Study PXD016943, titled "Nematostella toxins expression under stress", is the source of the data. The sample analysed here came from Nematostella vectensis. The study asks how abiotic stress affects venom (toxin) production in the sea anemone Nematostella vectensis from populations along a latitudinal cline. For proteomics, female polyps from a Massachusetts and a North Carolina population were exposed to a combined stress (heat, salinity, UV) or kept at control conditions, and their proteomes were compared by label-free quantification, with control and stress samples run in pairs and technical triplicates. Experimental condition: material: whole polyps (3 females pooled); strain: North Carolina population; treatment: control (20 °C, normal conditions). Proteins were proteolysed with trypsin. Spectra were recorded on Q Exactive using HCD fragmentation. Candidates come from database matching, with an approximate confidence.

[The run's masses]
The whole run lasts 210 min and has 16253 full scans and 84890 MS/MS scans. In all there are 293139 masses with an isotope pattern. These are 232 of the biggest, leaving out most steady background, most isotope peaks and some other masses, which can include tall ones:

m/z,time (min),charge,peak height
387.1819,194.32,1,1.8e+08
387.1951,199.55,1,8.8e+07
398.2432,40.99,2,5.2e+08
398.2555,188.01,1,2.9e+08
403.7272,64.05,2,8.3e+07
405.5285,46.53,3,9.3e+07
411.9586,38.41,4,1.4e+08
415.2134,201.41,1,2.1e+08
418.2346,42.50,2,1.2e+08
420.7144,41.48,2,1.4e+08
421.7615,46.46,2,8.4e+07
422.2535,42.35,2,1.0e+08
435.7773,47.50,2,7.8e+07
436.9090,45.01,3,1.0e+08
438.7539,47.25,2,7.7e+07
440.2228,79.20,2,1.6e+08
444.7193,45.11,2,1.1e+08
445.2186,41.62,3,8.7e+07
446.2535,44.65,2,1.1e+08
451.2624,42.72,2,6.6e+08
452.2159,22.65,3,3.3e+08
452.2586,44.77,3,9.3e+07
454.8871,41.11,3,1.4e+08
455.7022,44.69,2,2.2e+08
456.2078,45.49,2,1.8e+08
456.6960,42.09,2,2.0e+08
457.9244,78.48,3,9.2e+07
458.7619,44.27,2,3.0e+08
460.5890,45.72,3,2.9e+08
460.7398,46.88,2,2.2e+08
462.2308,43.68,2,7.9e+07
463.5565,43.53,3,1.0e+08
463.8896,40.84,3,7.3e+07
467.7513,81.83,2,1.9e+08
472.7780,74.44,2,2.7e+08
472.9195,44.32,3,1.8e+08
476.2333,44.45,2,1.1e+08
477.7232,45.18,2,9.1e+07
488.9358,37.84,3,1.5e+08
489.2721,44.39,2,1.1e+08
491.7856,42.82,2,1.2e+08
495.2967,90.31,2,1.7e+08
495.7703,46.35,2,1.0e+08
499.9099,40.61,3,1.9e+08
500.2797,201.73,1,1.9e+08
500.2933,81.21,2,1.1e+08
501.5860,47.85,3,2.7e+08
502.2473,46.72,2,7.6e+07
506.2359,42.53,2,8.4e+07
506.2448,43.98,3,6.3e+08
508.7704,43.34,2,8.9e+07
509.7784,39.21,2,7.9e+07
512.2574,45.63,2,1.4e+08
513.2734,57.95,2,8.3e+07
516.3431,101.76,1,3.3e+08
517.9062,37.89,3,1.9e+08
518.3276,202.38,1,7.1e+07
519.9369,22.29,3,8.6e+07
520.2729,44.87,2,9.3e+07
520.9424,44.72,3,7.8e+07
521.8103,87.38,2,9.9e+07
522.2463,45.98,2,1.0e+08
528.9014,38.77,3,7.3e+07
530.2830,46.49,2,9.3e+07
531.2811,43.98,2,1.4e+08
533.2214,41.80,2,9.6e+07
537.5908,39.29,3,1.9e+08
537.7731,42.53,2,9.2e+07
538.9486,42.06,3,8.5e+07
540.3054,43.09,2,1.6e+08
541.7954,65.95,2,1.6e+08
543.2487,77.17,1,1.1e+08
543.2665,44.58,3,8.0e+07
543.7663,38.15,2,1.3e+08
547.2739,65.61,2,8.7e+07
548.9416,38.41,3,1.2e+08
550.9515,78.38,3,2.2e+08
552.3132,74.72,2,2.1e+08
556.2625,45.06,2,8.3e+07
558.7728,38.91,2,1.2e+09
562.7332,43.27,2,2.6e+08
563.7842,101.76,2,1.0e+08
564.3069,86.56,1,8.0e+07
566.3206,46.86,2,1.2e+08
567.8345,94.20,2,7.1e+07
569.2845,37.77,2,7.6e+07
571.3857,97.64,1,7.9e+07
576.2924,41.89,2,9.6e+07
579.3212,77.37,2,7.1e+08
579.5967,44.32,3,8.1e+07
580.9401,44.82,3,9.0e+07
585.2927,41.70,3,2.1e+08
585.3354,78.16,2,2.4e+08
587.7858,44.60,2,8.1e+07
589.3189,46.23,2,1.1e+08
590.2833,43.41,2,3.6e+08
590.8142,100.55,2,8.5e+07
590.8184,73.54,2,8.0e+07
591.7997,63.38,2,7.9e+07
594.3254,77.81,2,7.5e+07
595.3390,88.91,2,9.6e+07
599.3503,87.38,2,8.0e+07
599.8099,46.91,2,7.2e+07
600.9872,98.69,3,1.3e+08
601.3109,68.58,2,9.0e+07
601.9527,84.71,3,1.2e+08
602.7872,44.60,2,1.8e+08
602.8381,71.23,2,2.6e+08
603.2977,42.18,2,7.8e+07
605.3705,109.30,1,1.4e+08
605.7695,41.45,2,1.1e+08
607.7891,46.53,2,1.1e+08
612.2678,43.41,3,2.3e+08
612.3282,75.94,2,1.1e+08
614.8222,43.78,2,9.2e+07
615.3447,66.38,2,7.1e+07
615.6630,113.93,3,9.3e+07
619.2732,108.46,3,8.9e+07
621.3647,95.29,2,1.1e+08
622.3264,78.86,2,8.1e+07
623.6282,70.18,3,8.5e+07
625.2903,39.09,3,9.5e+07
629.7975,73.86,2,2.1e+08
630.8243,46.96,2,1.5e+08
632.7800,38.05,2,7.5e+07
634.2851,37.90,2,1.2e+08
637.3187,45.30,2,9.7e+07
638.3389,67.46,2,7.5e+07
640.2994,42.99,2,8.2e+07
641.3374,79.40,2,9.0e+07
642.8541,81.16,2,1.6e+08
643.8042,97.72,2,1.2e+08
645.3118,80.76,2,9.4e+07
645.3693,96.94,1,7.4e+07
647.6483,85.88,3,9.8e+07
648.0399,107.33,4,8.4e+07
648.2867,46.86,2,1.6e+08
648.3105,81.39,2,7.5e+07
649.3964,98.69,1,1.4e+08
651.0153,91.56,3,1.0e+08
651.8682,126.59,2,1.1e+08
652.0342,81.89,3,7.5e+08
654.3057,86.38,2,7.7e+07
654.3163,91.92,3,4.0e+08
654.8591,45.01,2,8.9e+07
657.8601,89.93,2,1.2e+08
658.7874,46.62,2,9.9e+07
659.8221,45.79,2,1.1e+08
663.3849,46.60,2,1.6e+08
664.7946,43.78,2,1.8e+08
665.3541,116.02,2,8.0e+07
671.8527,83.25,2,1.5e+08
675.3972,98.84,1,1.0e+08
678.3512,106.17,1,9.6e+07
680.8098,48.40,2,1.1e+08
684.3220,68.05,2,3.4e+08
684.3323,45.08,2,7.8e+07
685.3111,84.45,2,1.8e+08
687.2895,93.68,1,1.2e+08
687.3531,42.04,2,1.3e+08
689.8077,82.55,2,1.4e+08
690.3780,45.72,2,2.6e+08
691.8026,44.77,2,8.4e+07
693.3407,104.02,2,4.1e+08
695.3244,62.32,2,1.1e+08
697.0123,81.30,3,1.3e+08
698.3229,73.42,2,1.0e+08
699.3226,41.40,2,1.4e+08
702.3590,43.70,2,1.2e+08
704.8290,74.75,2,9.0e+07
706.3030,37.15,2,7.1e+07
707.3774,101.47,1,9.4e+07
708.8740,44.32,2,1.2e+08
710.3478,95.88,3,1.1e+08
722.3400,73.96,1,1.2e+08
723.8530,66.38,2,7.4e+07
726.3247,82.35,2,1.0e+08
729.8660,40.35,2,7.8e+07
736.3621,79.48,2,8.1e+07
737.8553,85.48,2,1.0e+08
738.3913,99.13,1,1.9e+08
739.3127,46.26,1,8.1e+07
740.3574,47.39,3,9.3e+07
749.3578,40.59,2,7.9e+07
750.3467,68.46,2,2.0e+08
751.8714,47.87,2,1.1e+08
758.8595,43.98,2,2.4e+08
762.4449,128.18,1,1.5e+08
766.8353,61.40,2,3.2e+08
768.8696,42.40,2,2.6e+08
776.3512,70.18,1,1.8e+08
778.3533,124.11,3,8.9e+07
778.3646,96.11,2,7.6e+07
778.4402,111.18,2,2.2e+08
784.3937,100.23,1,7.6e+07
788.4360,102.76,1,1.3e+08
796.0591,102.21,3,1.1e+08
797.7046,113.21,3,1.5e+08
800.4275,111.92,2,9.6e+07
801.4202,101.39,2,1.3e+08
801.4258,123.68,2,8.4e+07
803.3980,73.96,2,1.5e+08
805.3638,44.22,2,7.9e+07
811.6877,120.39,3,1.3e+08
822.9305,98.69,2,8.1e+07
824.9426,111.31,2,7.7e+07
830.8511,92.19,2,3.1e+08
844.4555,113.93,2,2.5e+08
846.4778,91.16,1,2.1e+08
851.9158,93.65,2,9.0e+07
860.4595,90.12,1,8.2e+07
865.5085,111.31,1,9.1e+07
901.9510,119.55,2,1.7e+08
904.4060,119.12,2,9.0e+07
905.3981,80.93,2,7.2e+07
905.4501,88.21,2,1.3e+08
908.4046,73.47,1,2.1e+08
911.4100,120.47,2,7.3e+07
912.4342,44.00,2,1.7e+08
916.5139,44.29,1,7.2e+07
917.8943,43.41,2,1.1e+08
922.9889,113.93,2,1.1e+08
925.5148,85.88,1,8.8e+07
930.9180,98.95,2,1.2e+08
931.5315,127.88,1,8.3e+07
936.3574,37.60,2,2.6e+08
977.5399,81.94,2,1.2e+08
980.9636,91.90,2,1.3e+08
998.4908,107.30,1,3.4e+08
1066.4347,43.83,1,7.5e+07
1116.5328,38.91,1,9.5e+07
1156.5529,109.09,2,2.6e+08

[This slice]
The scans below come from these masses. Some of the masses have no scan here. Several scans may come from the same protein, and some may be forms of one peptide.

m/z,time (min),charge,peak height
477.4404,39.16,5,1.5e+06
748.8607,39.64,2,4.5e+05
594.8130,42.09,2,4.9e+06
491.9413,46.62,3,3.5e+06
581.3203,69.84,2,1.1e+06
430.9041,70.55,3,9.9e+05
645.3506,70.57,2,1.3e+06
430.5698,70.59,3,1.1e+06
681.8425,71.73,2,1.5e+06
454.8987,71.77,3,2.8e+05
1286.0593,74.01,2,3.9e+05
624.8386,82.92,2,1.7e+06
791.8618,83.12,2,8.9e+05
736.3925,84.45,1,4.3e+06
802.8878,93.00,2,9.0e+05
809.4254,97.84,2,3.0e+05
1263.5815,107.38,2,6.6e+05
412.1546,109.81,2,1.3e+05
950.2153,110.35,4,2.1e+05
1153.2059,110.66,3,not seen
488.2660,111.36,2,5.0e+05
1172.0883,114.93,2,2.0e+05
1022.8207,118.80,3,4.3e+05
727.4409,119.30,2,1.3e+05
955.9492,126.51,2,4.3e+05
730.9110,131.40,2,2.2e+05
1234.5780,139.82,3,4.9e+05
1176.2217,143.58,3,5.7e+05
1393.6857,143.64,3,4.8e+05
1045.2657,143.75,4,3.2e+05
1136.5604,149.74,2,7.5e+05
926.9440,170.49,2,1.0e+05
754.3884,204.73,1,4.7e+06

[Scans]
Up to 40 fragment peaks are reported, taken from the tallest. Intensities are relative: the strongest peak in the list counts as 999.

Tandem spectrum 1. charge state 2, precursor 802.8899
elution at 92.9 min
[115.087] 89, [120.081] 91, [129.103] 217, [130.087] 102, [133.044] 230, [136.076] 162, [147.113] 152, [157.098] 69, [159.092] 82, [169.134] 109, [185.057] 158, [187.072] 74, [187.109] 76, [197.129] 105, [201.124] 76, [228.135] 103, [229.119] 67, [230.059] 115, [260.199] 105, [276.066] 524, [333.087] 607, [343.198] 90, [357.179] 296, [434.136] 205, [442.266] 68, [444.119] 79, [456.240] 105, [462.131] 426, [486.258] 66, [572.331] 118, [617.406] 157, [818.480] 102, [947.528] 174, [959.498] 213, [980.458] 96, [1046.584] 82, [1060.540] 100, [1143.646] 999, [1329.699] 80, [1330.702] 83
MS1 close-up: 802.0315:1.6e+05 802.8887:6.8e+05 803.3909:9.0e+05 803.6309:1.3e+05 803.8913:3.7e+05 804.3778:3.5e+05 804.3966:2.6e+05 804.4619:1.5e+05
Ranked matches:
1. C[Carbamidomethyl]DGEPVENSPFLIK	0.99
Ion assignments: 147.11: y1, 260.20: y2, 617.41: y5, 818.48: y7, 947.53: y8, 1046.58: y9, 1143.65: y10, 572.33: y10^2, 1329.70: y12, 276.07: b2, 333.09: b3, 462.13: b4, 129.10: y1-H2O, 130.09: y1-NH3, 444.12: b4-H2O, 133.04: a1, 434.14: a4, 169.13: int PV-CO, 187.07: int GE, 197.13: int PV, 201.12: int VE-CO, 229.12: int VE, 120.08: imm F, 1330.70: y12 13C

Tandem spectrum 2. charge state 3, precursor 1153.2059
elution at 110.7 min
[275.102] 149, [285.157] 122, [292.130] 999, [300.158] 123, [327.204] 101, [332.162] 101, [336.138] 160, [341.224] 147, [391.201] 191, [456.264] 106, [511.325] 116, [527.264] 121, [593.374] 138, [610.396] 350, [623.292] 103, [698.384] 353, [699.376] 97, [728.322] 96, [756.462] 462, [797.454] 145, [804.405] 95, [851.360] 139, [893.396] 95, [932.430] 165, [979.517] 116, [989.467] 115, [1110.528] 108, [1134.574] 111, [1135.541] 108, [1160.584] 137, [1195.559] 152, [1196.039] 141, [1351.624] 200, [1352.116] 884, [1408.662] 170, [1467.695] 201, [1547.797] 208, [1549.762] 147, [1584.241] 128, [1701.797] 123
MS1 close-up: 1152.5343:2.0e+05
Ranked matches:
1. YQVSYLPNTPGDYVTHC[Carbamidomethyl]TFN[Deamidated]GEDVPESPLR with an M+1 precursor	0.55
2. YQVSYLPN[Deamidated]TPGDYVTHC[Carbamidomethyl]TFNGEDVPESPLR with an M+1 precursor	0.05
Ion assignments, assuming the first: 698.38: y6, 797.45: y7, 1196.04: y21^2, 1352.12: y24^2, 1408.66: y25^2, 292.13: b2, 391.20: b3, 1195.56: y11-H2O, 275.10: b2-NH3, 623.29: b5-H2O, 989.47: b17-H2O^2

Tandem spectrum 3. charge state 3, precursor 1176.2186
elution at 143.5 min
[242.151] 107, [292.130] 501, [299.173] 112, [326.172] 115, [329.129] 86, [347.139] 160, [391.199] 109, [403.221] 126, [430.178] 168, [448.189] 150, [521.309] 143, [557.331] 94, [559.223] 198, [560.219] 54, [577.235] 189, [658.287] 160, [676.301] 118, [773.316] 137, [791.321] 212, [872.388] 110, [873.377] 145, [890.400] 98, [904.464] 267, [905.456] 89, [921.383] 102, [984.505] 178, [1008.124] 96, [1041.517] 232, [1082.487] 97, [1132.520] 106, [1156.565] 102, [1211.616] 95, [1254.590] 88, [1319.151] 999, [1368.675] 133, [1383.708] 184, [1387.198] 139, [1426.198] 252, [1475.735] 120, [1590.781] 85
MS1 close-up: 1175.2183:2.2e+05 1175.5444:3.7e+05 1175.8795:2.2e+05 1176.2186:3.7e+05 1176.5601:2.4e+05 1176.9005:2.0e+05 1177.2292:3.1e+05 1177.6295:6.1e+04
Ranked matches:
1. NTMTEVDVPIDVEDDVEEITAAVHGPNDQFVK	0.90
Ion assignments: 521.31: y4, 904.46: y8, 1041.52: y9, 1211.62: y11, 1383.71: y13, 1156.57: y21^2, 1319.15: y24^2, 1368.68: y25^2, 1426.20: y26^2, 1475.74: y27^2, 1590.78: y29^2, 347.14: b3, 448.19: b4, 577.24: b5, 676.30: b6, 791.32: b7, 890.40: b8, 329.13: b3-H2O, 430.18: b4-H2O, 559.22: b5-H2O, 658.29: b6-H2O, 773.32: b7-H2O, 872.39: b8-H2O, 873.38: b8-NH3, 242.15: int AAV, 326.17: int PID

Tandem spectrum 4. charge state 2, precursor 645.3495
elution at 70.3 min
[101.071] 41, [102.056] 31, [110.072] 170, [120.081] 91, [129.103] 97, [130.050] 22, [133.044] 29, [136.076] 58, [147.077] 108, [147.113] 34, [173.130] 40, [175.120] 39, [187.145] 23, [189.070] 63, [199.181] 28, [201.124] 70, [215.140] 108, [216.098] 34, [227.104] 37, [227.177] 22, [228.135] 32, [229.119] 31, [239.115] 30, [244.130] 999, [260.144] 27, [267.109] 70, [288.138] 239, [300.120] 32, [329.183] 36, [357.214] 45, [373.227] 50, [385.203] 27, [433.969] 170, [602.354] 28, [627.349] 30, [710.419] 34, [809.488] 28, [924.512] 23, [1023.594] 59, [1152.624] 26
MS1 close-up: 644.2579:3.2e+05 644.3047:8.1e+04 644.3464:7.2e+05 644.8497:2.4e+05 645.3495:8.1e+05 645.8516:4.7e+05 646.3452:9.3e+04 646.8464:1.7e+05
Ranked matches:
1. HEVDVPLEVPR	0.99
Ion assignments: 175.12: y1, 710.42: y6, 809.49: y7, 924.51: y8, 1023.59: y9, 1152.62: y10, 267.11: b2, 239.12: a2, 102.06: imm E, 110.07: imm H

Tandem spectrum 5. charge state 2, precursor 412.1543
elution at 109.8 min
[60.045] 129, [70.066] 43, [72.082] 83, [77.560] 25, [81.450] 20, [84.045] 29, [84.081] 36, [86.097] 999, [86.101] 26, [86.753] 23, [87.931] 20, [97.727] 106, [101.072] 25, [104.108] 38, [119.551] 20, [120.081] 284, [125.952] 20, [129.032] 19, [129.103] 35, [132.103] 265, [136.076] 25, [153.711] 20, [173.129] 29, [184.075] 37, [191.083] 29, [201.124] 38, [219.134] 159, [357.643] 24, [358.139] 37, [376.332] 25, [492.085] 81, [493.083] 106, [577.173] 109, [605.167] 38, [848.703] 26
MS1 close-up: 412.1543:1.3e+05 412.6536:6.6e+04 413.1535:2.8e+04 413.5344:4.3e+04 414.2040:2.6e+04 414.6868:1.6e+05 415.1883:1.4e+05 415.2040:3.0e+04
Ranked matches: unidentified

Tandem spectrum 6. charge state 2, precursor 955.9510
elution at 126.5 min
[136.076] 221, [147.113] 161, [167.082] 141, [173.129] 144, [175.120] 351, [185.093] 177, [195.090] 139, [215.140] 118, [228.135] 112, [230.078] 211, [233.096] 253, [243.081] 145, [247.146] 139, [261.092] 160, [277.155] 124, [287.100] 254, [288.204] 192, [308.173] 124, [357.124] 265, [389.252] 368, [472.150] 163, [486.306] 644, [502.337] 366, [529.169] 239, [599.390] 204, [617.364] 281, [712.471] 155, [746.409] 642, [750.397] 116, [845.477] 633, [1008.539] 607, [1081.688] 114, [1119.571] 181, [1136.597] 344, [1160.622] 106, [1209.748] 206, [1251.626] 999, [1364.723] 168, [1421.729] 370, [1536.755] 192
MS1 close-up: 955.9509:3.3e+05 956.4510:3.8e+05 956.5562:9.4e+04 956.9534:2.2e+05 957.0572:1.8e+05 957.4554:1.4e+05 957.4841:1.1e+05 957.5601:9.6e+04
Ranked matches:
1. EMNDGLDQYVEDLTIR	0.99
Ion assignments: 175.12: y1, 288.20: y2, 389.25: y3, 502.34: y4, 617.36: y5, 746.41: y6, 845.48: y7, 1008.54: y8, 1136.60: y9, 1251.63: y10, 1364.72: y11, 1421.73: y12, 1536.76: y13, 261.09: b2, 1119.57: y9-NH3, 243.08: b2-H2O, 357.12: b3-H2O, 472.15: b4-H2O, 529.17: b5-H2O, 233.10: a2, 215.14: int LT, 230.08: int ND, 287.10: int NDG, 136.08: imm Y

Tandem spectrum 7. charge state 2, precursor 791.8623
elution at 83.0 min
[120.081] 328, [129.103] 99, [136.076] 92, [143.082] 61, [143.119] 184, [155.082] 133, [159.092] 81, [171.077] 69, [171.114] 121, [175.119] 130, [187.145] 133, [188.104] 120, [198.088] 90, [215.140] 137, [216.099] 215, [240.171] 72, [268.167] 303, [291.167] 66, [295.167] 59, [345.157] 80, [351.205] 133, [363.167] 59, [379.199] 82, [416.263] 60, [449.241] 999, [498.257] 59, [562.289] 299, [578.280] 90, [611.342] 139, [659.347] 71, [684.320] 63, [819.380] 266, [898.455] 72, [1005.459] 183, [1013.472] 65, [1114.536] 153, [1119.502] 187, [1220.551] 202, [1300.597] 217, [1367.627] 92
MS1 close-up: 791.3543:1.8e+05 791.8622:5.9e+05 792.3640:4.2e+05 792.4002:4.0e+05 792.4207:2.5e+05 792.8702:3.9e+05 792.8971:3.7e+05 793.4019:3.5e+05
Ranked matches:
1. NTFTNWC[Carbamidomethyl]NEQIR	0.99
Ion assignments: 175.12: y1, 416.26: y3, 659.35: y5, 819.38: y6, 1005.46: y7, 1119.50: y8, 1220.55: y9, 1367.63: y10, 684.32: y10^2, 216.10: b2, 363.17: b3, 198.09: b2-H2O, 345.16: b3-H2O, 188.10: a2, 120.08: imm F, 159.09: imm W

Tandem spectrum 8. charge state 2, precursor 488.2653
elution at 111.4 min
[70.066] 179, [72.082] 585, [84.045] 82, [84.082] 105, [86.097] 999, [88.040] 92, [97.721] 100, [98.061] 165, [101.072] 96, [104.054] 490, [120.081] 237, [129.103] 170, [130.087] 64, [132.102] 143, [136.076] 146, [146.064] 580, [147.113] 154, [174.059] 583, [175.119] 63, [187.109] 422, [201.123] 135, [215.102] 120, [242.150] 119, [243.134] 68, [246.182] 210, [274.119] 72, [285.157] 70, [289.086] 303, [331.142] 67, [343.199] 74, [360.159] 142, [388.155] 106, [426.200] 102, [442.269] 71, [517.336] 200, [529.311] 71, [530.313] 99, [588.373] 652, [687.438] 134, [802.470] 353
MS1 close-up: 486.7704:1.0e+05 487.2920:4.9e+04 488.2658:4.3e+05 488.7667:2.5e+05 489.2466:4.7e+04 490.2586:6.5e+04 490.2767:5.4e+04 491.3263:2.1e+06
Ranked matches:
1. [Acetyl]-MDVASAIVK	0.99
Ion assignments: 147.11: y1, 246.18: y2, 517.34: y5, 588.37: y6, 687.44: y7, 802.47: y8, 174.06: b1, 289.09: b2, 388.16: b3, 129.10: y1-H2O, 130.09: y1-NH3, 146.06: a1, 360.16: a3, 187.11: int DV-CO, 215.10: int DV, 343.20: int ASAI, 72.08: imm V, 84.08: imm K-NH3, 86.10: imm L/I, 88.04: imm D, 104.05: imm M

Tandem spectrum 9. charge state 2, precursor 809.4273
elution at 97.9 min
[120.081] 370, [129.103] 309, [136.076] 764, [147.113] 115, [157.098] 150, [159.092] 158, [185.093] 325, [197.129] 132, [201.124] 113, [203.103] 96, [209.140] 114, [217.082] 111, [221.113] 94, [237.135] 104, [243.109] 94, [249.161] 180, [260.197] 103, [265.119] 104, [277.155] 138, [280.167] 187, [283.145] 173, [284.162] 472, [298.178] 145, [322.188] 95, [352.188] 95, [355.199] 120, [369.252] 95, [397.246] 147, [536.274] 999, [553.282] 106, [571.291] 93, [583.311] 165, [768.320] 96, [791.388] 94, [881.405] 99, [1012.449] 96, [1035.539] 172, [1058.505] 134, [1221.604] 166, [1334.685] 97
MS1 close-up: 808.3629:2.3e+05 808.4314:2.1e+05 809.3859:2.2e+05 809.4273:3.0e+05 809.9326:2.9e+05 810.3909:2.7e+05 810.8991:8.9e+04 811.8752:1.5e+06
Ranked matches:
1. SPVLGEPVKFEVDTT	0.85
Ion assignments: 221.11: y2, 1035.54: y9, 1221.60: y11, 1334.69: y12, 185.09: b2, 284.16: b3, 397.25: b4, 583.31: b6, 203.10: y2-H2O, 157.10: a2, 369.25: a4, 120.08: imm F

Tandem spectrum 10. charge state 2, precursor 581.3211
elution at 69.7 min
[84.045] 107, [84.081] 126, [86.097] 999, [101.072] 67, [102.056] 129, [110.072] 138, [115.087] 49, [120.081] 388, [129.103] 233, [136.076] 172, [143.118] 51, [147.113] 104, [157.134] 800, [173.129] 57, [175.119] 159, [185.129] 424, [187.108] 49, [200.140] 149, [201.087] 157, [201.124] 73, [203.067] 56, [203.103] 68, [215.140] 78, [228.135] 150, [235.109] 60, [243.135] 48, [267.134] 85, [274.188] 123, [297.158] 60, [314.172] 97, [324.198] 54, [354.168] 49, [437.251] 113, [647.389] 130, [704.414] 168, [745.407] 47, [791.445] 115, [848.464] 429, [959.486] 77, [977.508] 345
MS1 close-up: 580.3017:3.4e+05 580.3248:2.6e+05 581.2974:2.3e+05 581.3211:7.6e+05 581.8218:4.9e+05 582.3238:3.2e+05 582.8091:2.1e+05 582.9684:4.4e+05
Ranked matches:
1. ALEGSGPLYVR	0.99
Ion assignments: 175.12: y1, 274.19: y2, 437.25: y3, 647.39: y5, 324.20: y5^2, 704.41: y6, 791.45: y7, 848.46: y8, 977.51: y9, 185.13: b2, 314.17: b3, 157.13: a2, 215.14: int LE-CO, 243.14: int LE, 84.05: imm E-H2O, 86.10: imm L/I, 102.06: imm E, 136.08: imm Y

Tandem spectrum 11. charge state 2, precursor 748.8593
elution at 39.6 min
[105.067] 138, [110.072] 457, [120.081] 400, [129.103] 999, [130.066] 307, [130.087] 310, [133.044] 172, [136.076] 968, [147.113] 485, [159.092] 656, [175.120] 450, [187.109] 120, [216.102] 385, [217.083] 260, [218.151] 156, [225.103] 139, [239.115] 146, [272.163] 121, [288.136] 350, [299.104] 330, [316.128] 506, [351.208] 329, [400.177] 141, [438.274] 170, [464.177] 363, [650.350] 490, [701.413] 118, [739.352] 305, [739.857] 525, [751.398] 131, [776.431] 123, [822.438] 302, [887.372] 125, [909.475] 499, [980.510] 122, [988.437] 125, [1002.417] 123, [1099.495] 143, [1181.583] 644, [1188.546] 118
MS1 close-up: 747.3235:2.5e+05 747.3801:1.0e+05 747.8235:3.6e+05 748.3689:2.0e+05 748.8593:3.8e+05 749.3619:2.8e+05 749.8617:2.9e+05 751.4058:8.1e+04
Ranked matches:
1. WESNASATPDYKK	0.99
Ion assignments: 147.11: y1, 438.27: y3, 650.35: y5, 751.40: y6, 822.44: y7, 909.48: y8, 980.51: y9, 1181.58: y11, 316.13: b2, 129.10: y1-H2O, 130.09: y1-NH3, 288.14: a2, 739.86: parent-H2O^2, 217.08: int ES, 136.08: imm Y, 159.09: imm W

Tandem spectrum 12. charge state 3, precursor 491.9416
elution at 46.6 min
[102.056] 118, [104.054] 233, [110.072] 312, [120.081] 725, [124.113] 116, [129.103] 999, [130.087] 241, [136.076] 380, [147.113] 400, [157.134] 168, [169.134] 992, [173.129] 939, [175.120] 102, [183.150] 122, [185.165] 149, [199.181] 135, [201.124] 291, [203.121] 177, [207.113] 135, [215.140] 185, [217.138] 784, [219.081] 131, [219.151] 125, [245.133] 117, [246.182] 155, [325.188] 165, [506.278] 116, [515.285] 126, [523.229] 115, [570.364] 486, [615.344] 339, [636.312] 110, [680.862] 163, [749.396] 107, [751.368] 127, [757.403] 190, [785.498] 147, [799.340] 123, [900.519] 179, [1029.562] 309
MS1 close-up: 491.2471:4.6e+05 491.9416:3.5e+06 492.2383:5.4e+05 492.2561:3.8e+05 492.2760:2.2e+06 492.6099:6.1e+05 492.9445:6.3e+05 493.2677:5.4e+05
Ranked matches:
1. IMSIEDSKPVQVK	0.99
Ion assignments: 147.11: y1, 246.18: y2, 570.36: y5, 785.50: y7, 900.52: y8, 1029.56: y9, 515.29: y9^2, 615.34: y11^2, 680.86: y12^2, 245.13: b2, 129.10: y1-H2O, 130.09: y1-NH3, 506.28: y9-H2O^2, 217.14: a2, 325.19: int PVQ, 102.06: imm E, 104.05: imm M

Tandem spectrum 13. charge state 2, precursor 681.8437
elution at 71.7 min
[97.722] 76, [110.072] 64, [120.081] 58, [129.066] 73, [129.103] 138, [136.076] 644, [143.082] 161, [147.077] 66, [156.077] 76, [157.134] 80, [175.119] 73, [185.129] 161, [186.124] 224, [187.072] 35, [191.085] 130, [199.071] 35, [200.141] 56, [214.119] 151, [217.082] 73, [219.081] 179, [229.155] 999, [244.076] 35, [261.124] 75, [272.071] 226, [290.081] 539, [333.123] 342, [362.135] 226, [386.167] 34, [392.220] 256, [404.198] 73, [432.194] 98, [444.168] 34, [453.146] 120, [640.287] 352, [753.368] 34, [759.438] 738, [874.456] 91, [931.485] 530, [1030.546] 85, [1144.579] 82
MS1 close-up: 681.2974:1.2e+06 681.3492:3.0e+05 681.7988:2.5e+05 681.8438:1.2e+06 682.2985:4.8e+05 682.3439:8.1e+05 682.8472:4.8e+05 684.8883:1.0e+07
Ranked matches:
1. SMNVGDPSSTLVR	0.99
Ion assignments: 175.12: y1, 759.44: y7, 874.46: y8, 931.49: y9, 1030.55: y10, 219.08: b2, 333.12: b3, 432.19: b4, 191.09: a2, 404.20: a4, 386.17: int NVGD

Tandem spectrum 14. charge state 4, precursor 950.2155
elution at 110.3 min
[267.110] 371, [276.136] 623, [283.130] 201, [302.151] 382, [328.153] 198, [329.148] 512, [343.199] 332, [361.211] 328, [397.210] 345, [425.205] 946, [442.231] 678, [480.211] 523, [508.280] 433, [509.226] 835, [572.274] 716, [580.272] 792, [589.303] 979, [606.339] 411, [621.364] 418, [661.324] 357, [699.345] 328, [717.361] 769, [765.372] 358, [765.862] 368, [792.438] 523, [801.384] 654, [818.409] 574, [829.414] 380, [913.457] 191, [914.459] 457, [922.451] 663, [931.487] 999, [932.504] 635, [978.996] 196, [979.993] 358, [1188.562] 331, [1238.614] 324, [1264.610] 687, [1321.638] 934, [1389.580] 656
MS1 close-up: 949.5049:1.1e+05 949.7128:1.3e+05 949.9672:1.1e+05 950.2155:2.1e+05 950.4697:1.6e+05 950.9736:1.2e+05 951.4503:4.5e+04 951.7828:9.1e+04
Ranked matches:
1. HEVDVPLEVPREAGEGELSATC[Carbamidomethyl]VGPDMESVATSVTK with an M+2 precursor	0.90
Ion assignments: 606.34: y6, 792.44: y8, 1264.61: y12, 1321.64: y13, 661.32: y13^2, 267.11: b2, 580.27: b5, 829.41: b15^2, 572.27: b16^3, 922.45: b17^2, 979.00: b18^2, 1188.56: b22^2, 913.46: b17-H2O^2

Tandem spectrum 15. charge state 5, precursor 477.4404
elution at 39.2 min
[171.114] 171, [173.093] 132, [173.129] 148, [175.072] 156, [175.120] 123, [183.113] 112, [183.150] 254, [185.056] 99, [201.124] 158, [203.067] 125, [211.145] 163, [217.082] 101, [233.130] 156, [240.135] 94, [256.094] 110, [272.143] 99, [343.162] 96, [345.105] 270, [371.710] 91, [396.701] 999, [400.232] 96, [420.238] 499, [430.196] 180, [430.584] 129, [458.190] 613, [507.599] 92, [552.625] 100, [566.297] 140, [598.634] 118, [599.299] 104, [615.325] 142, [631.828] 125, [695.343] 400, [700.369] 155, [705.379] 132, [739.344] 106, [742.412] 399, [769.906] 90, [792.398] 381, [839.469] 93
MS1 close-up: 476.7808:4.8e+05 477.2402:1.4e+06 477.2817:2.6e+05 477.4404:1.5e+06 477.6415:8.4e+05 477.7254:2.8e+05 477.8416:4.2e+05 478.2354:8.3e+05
Ranked matches:
1. IGGDDIDSAEDQKAQEAHVQKK with an M+1 precursor	0.90
Ion assignments: 839.47: y7, 420.24: y7^2, 705.38: y12^2, 769.91: y13^2, 566.30: y15^3, 171.11: b2, 343.16: b4, 458.19: b5, 430.20: a5, 345.11: int GGDD

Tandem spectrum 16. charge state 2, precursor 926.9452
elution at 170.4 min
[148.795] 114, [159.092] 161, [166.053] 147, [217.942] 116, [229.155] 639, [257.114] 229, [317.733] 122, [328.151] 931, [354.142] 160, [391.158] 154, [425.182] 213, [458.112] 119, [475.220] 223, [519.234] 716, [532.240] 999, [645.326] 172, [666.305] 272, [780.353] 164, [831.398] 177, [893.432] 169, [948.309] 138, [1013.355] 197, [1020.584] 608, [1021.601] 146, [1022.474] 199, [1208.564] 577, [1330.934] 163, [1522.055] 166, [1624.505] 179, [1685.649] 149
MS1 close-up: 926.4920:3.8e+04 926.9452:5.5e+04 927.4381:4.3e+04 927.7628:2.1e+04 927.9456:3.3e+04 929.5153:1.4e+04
Ranked matches:
1. [Acetyl]-VDAFGLWELNFPC[Carbamidomethyl]SR	0.99
Ion assignments: 519.23: y4, 666.31: y5, 780.35: y6, 893.43: y7, 1022.47: y8, 1208.56: y9, 257.11: b2, 328.15: b3, 475.22: b4, 532.24: b5, 645.33: b6, 831.40: b7, 159.09: imm W

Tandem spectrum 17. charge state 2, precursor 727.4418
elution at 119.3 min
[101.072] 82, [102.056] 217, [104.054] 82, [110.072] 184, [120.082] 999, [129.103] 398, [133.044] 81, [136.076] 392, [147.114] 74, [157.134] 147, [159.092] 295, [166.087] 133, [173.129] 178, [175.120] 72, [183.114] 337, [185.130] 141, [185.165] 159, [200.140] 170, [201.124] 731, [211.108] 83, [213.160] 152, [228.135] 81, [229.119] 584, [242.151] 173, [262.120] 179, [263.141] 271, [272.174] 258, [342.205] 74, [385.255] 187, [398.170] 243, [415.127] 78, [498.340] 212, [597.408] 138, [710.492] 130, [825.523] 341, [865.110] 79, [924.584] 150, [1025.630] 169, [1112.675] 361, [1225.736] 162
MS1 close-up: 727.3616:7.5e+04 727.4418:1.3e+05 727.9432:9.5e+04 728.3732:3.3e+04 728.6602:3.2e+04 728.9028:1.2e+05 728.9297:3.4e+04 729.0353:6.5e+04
Ranked matches:
1. EVLSTVDLVIIPR	0.99
Ion assignments: 175.12: y1, 272.17: y2, 385.26: y3, 498.34: y4, 597.41: y5, 710.49: y6, 825.52: y7, 924.58: y8, 1025.63: y9, 1112.68: y10, 1225.74: y11, 229.12: b2, 342.21: b3, 211.11: b2-H2O, 102.06: a1, 201.12: a2, 185.17: int VL-CO, 213.16: int VL

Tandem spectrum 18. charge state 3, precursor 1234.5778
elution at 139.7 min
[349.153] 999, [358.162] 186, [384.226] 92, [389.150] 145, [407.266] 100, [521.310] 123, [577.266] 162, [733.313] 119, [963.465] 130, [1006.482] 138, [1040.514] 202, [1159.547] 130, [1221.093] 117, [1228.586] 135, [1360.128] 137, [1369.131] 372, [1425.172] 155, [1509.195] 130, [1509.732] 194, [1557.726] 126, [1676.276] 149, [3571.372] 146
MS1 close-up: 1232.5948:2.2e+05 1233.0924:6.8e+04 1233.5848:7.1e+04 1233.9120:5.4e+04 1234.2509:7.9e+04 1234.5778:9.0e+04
Ranked matches:
1. YGQLDC[Carbamidomethyl]LINN[Deamidated]AGTHPDATSIDDTSVQDFENLFK with an M+2 precursor	0.25
2. YGQLDC[Carbamidomethyl]LIN[Deamidated]NAGTHPDATSIDDTSVQDFENLFK with an M+2 precursor	0.25
3. YGQLDC[Carbamidomethyl]LINNAGTHPDATSIDDTSVQDFENLFK with an M+3 precursor	0.10
Either deamidation, or the instrument picked a heavier isotope.
Ion assignments, assuming the first: 407.27: y3, 521.31: y4, 1040.51: y8, 1557.73: y13, 1369.13: y25^2, 1676.28: y30^2, 349.15: b3, 577.27: b5, 963.47: b8, 1360.13: y25-H2O^2, 389.15: int LDC[Carbamidomethyl]

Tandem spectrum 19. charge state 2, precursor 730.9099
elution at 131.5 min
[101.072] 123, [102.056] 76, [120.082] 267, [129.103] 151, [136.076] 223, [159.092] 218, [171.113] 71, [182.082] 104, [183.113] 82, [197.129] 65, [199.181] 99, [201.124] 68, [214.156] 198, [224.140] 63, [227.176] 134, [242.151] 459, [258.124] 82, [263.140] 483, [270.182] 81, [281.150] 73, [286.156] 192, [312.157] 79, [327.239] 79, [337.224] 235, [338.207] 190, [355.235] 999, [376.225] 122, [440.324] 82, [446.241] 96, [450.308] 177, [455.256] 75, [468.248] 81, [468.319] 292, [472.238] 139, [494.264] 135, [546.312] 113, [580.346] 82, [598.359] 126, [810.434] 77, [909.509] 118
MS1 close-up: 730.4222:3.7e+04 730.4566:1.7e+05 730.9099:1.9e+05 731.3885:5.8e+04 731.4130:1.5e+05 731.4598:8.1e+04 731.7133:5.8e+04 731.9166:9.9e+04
Ranked matches:
1. QGVTVLPDVVTAVY	0.90
Ion assignments: 182.08: y1, 281.15: y2, 598.36: b6, 810.43: b8, 909.51: b9, 263.14: y2-H2O, 468.25: b5-NH3, 580.35: b6-H2O, 101.07: a1, 136.08: imm Y

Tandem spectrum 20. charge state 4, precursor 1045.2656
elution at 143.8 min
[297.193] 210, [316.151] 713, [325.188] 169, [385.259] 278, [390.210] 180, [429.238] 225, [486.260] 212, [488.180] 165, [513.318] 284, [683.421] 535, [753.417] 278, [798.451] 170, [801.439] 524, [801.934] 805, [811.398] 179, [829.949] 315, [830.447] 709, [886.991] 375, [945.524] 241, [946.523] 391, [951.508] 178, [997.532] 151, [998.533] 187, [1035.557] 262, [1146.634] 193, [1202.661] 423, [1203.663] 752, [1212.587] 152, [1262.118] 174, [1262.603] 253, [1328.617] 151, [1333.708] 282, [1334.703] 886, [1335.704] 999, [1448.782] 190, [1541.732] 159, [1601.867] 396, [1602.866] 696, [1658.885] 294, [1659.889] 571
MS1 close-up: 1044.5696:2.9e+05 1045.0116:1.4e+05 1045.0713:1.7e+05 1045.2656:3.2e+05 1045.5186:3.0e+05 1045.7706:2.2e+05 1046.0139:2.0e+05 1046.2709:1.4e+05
Ranked matches:
1. WGDEPILGSPFEVNIVETQQELDQLNELQDNHVTNR with an M+1 precursor	0.50
Ion assignments: 390.21: y3, 1212.59: y20^2, 1262.12: y21^2, 488.18: b4, 811.40: b7, 1328.62: b12, 1541.73: b14

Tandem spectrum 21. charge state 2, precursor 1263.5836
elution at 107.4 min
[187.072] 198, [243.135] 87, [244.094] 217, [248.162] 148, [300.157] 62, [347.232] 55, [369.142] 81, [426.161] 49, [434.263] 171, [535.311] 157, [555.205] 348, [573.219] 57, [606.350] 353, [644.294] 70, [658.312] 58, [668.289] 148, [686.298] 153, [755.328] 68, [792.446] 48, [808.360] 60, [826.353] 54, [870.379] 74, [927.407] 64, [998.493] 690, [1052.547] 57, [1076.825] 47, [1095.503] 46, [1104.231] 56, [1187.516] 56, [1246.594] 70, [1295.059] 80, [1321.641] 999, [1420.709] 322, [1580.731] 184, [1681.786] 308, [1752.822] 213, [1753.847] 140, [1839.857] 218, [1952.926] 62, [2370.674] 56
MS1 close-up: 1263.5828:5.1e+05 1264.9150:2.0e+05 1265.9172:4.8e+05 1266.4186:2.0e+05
Ranked matches:
1. EAGEGELSATC[Carbamidomethyl]VGPDMESVATSVTK with an M+1 precursor	0.99
Ion assignments: 248.16: y2, 347.23: y3, 434.26: y4, 535.31: y5, 606.35: y6, 792.45: y8, 1052.55: y10, 1321.64: y13, 1420.71: y14, 1580.73: y15, 1681.79: y16, 1752.82: y17, 1839.86: y18, 1952.93: y19, 573.22: b6, 686.30: b7, 1246.59: y12-H2O, 369.14: b4-H2O, 426.16: b5-H2O, 555.21: b6-H2O, 668.29: b7-H2O, 755.33: b8-H2O, 826.35: b9-H2O, 927.41: b10-H2O, 658.31: a7, 187.07: int GE, 243.14: int EL, 244.09: int GEG, 300.16: int GEL

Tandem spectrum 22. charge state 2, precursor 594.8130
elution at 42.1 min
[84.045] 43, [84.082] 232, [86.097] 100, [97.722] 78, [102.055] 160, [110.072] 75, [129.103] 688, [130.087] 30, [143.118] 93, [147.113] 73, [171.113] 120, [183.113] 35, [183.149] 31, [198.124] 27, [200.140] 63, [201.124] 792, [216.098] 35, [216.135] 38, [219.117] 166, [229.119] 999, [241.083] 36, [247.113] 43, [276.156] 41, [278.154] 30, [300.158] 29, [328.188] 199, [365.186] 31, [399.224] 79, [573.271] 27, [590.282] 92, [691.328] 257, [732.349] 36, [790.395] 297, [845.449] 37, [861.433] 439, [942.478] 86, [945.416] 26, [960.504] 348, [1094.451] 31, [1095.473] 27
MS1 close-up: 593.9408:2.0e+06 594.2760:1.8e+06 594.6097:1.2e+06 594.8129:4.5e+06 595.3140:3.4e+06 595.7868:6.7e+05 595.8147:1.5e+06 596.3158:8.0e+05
Ranked matches:
1. VEVAVTNAEEK	0.99
Ion assignments: 147.11: y1, 276.16: y2, 590.28: y5, 691.33: y6, 790.40: y7, 861.43: y8, 960.50: y9, 229.12: b2, 328.19: b3, 399.22: b4, 129.10: y1-H2O, 130.09: y1-NH3, 201.12: a2, 143.12: int VA-CO, 171.11: int VA, 216.10: int TN, 300.16: int EVA, 84.05: imm E-H2O, 84.08: imm K-NH3, 102.06: imm E

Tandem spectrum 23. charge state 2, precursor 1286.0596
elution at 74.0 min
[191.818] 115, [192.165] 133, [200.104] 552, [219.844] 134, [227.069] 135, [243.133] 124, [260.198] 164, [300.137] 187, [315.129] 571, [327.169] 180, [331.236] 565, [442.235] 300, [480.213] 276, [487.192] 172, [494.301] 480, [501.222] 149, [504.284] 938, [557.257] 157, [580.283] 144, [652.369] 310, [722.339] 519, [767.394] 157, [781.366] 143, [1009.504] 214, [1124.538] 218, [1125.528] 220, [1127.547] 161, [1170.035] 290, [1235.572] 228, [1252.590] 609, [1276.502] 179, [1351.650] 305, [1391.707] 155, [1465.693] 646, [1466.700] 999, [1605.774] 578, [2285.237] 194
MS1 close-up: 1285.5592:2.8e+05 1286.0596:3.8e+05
Ranked matches:
1. C[Carbamidomethyl]AGPTQDC[Carbamidomethyl]DVNVQDNQDGTYAIK with an M+2 precursor	0.90
Ion assignments: 260.20: y2, 331.24: y3, 494.30: y4, 652.37: y6, 767.39: y7, 1009.50: y9, 1124.54: y10, 1252.59: y11, 1351.65: y12, 1465.69: y13, 487.19: b5, 1235.57: y11-NH3, 327.17: int PTQ, 1466.70: y13 13C

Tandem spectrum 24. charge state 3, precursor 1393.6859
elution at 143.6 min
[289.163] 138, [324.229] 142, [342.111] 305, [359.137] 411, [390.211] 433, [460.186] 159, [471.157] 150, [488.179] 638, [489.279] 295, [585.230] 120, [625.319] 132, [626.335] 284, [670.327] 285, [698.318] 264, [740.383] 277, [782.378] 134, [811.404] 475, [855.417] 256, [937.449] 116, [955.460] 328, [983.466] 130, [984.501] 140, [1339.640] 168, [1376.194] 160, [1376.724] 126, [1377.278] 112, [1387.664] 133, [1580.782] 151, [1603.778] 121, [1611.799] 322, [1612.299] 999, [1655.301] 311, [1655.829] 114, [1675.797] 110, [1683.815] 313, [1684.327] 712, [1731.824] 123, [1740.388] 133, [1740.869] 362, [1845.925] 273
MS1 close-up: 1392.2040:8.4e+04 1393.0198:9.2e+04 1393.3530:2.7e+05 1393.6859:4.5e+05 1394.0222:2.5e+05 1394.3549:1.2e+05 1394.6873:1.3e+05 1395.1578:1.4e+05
Ranked matches:
1. WGDEPILGSPFEVNIVETQQELDQLNELQDNHVTNR with an M+2 precursor	0.40
2. WGDEPILGSPFEVN[Deamidated]IVETQQELDQLNELQDNHVTNR with an M+1 precursor	0.30
3. WGDEPILGSPFEVNIVETQQ[Deamidated]ELDQLNELQDNHVTNR with an M+1 precursor	0.10
4. WGDEPILGSPFEVNIVETQ[Deamidated]QELDQLNELQDNHVTNR with an M+1 precursor	0.05
Either deamidation, or the instrument picked a heavier isotope.
Ion assignments, assuming the first: 289.16: y2, 390.21: y3, 489.28: y4, 626.34: y5, 740.38: y6, 855.42: y7, 983.47: y8, 1339.64: y11, 670.33: y11^2, 1580.78: y13, 1611.80: y27^2, 1655.30: y28^2, 1683.82: y29^2, 1740.39: y30^2, 359.14: b3, 488.18: b4, 585.23: b5, 698.32: b6, 811.40: b7, 955.46: b9, 782.38: y13-NH3^2, 1731.82: y30-NH3^2, 937.45: b9-H2O, 460.19: a4, 324.23: int PIL, 1612.30: y27^2 13C, 1684.33: y29^2 13C

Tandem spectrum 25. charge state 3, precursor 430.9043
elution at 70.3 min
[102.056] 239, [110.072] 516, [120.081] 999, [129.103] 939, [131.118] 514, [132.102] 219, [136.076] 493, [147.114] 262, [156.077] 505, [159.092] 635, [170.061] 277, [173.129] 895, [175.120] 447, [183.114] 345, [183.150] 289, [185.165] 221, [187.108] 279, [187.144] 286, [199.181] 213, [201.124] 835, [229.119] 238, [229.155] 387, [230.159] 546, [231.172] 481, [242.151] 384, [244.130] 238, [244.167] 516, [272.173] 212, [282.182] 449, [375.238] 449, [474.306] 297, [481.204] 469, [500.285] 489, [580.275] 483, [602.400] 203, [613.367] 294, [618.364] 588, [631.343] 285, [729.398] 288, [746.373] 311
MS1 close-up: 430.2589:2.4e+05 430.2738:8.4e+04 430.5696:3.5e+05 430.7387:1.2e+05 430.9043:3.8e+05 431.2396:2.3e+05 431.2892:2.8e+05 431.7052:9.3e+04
Ranked matches:
1. HEVDVPLEVPR with an M+1 precursor	0.99
Ion assignments: 175.12: y1, 272.17: y2, 500.29: y4, 613.37: y5, 481.20: b4, 580.28: b5, 102.06: imm E, 110.07: imm H

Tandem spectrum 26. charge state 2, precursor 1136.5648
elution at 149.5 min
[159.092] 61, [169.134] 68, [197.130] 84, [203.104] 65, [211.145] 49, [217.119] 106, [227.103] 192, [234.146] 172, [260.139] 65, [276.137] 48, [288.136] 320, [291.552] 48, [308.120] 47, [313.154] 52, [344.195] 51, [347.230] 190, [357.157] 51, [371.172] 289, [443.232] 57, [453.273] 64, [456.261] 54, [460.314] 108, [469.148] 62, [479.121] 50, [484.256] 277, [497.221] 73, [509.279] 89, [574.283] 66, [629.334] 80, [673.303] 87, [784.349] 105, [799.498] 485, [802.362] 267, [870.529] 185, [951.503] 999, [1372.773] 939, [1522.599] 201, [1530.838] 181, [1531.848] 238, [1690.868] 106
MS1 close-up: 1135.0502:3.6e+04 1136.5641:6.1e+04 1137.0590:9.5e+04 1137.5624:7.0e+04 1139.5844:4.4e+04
Ranked matches: none found

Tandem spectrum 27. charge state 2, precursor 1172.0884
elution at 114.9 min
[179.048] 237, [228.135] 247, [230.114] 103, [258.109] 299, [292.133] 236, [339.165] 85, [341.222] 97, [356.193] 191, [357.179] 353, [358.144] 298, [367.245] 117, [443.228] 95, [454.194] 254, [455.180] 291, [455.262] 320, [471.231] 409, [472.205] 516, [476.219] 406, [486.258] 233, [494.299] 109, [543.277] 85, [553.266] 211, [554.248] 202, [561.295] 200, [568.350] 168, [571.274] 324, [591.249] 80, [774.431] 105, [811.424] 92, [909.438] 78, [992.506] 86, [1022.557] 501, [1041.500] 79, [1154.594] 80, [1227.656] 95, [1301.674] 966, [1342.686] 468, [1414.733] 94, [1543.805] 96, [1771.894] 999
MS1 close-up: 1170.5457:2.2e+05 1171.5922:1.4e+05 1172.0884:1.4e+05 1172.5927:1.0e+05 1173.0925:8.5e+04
Ranked matches:
1. QEVDVPMEIPSQVTEVSAEVR with an M+1 precursor	0.90
Ion assignments: 561.30: y5, 1301.67: y12, 1543.81: y14, 1771.89: y16, 258.11: b2, 357.18: b3, 472.21: b4, 571.27: b5, 1041.50: b9, 339.17: b3-H2O, 454.19: b4-H2O, 455.18: b4-NH3, 553.27: b5-H2O, 554.25: b5-NH3, 230.11: a2, 543.28: a5, 228.14: int QV, 358.14: int PME, 471.23: int PMEI

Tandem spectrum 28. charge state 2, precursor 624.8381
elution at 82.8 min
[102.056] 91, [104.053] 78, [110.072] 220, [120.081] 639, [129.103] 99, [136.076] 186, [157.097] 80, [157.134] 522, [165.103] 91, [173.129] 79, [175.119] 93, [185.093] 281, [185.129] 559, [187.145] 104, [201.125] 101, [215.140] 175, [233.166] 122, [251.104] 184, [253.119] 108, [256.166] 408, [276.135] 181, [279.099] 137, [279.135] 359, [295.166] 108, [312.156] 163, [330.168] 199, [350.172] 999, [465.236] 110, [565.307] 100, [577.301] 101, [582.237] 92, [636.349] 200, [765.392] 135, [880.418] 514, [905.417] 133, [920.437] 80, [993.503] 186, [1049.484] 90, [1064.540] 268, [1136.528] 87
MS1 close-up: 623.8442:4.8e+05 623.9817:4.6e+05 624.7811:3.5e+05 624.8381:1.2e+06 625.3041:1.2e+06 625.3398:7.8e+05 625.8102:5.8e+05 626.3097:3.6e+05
Ranked matches:
1. ALAIDEAAYGVR	0.99
Ion assignments: 175.12: y1, 565.31: y5, 636.35: y6, 765.39: y7, 880.42: y8, 993.50: y9, 1064.54: y10, 185.13: b2, 256.17: b3, 157.13: a2, 102.06: imm E, 136.08: imm Y

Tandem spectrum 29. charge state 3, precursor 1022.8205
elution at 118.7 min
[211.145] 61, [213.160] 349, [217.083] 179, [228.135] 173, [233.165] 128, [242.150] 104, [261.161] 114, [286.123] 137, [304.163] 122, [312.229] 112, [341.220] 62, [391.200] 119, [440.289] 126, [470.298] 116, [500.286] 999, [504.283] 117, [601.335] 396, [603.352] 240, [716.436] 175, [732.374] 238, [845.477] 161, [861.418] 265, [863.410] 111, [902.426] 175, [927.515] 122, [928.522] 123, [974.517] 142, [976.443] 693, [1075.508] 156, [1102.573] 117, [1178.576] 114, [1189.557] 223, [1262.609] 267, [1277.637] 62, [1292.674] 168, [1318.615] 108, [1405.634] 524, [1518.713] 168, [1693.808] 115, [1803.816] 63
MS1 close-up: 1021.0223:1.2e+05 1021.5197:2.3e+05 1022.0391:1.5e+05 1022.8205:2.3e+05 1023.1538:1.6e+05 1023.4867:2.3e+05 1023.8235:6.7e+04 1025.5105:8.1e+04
Ranked matches:
1. VIVQYLEEQC[Carbamidomethyl]PGMISENVDEMTPVER with an M+1 precursor	0.99
Ion assignments: 304.16: y2, 500.29: y4, 601.34: y5, 732.37: y6, 861.42: y7, 976.44: y8, 1075.51: y9, 1189.56: y10, 1318.62: y11, 1405.63: y12, 1518.71: y13, 1803.82: y16, 902.43: y16^2, 213.16: b2, 312.23: b3, 440.29: b4, 603.35: b5, 716.44: b6, 845.48: b7, 974.52: b8, 1102.57: b9, 1262.61: b10, 217.08: int SE, 228.14: int VQ, 286.12: int PGM, 341.22: int IVQ, 391.20: int VQY, 504.28: int IVQY

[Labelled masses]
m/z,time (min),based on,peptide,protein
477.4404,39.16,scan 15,IGGDDIDSAEDQKAQEAHVQKK with an M+1 precursor,Sodium/calcium exchanger membrane region domain-containing protein (A7SMH8)
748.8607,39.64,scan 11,WESNASATPDYKK,17-beta-hydroxysteroid dehydrogenase 14 (A7SFM0)
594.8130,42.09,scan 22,VEVAVTNAEEK,Calponin-homology (CH) domain-containing protein (A7RTE6)
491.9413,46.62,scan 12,IMSIEDSKPVQVK,Calponin-homology (CH) domain-containing protein (A7RTE6)
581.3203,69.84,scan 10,ALEGSGPLYVR,Calponin-homology (CH) domain-containing protein (A7RTE6)
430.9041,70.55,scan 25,HEVDVPLEVPR with an M+1 precursor,Calponin-homology (CH) domain-containing protein (A7RTE6)
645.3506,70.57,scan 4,HEVDVPLEVPR,Calponin-homology (CH) domain-containing protein (A7RTE6)
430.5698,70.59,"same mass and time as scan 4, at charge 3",HEVDVPLEVPR,Calponin-homology (CH) domain-containing protein (A7RTE6)
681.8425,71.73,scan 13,SMNVGDPSSTLVR,Calponin-homology (CH) domain-containing protein (A7RTE6)
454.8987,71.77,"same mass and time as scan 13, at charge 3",SMNVGDPSSTLVR,Calponin-homology (CH) domain-containing protein (A7RTE6)
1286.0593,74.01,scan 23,C[Carbamidomethyl]AGPTQDC[Carbamidomethyl]DVNVQDNQDGTYAIK with an M+2 precursor,Calponin-homology (CH) domain-containing protein (A7RTE6)
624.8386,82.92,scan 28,ALAIDEAAYGVR,17-beta-hydroxysteroid dehydrogenase 14 (A7SFM0)
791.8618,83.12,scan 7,NTFTNWC[Carbamidomethyl]NEQIR,Calponin-homology (CH) domain-containing protein (A7RTE6)
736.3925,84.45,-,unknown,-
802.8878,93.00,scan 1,C[Carbamidomethyl]DGEPVENSPFLIK,Calponin-homology (CH) domain-containing protein (A7RTE6)
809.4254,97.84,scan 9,SPVLGEPVKFEVDTT,Calponin-homology (CH) domain-containing protein (A7RTE6)
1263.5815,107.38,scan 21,EAGEGELSATC[Carbamidomethyl]VGPDMESVATSVTK with an M+1 precursor,Calponin-homology (CH) domain-containing protein (A7RTE6)
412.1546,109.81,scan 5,unknown,-
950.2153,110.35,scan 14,HEVDVPLEVPREAGEGELSATC[Carbamidomethyl]VGPDMESVATSVTK with an M+2 precursor,Calponin-homology (CH) domain-containing protein (A7RTE6)
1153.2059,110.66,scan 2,YQVSYLPNTPGDYVTHC[Carbamidomethyl]TFN[Deamidated]GEDVPESPLR with an M+1 precursor (uncertain),"Calponin-homology (CH) domain-containing protein (A7RTE6), if the peptide is right"
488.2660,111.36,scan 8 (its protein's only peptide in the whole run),[Acetyl]-MDVASAIVK,Peroxisomal membrane protein 11A (A7RSH0) (rests on one peptide)
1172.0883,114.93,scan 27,QEVDVPMEIPSQVTEVSAEVR with an M+1 precursor,Calponin-homology (CH) domain-containing protein (A7RTE6)
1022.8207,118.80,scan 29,VIVQYLEEQC[Carbamidomethyl]PGMISENVDEMTPVER with an M+1 precursor,Calponin-homology (CH) domain-containing protein (A7RTE6)
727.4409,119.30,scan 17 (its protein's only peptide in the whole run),EVLSTVDLVIIPR,Uncharacterized protein (A7SKE3) (rests on one peptide)
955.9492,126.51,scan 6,EMNDGLDQYVEDLTIR,Sodium/calcium exchanger membrane region domain-containing protein (A7SMH8)
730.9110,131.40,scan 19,QGVTVLPDVVTAVY,Sodium/calcium exchanger membrane region domain-containing protein (A7SMH8)
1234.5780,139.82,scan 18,YGQLDC[Carbamidomethyl]LINN[Deamidated]AGTHPDATSIDDTSVQDFENLFK with an M+2 precursor (only a guess),"17-beta-hydroxysteroid dehydrogenase 14 (A7SFM0), if the peptide is right"
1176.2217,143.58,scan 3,NTMTEVDVPIDVEDDVEEITAAVHGPNDQFVK,Calponin-homology (CH) domain-containing protein (A7RTE6)
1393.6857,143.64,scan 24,WGDEPILGSPFEVNIVETQQELDQLNELQDNHVTNR with an M+2 precursor (uncertain),Calponin-homology (CH) domain-containing protein (A7RTE6)
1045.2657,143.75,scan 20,WGDEPILGSPFEVNIVETQQELDQLNELQDNHVTNR with an M+1 precursor (only a guess),"Calponin-homology (CH) domain-containing protein (A7RTE6), if the peptide is right"
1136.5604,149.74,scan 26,unknown,-
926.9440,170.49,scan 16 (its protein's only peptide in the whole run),[Acetyl]-VDAFGLWELNFPC[Carbamidomethyl]SR,psmg1 (rests on one peptide)
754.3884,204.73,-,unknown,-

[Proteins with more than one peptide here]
- Scans 1, 3, 4, 7, 9, 10, 12, 13, 14, 21, 22, 23, 24, 25, 27 and 29: 15 peptides of Calponin-homology (CH) domain-containing protein (NEMVEDRAFT_v1g240553, A7RTE6). These scans cover residues 44-55, 286-322, 559-573, 751-786, 843-874, 914-926, 942-962, 1010-1022, 1094-1107, 1354-1387 and 1499-1534 of its 1542 residues. Scans 2 and 20 may belong here too.
- Scans 6, 15 and 19: 3 peptides of Sodium/calcium exchanger membrane region domain-containing protein (NEMVEDRAFT_v1g214543, A7SMH8). These scans cover residues 185-198, 290-311 and 868-883 of its 997 residues.
- Scans 11 and 28: 2 peptides of 17-beta-hydroxysteroid dehydrogenase 14 (NEMVEDRAFT_v1g244933, A7SFM0). These scans cover residues 175-186 and 200-212 of its 271 residues. Scan 18 may belong here too.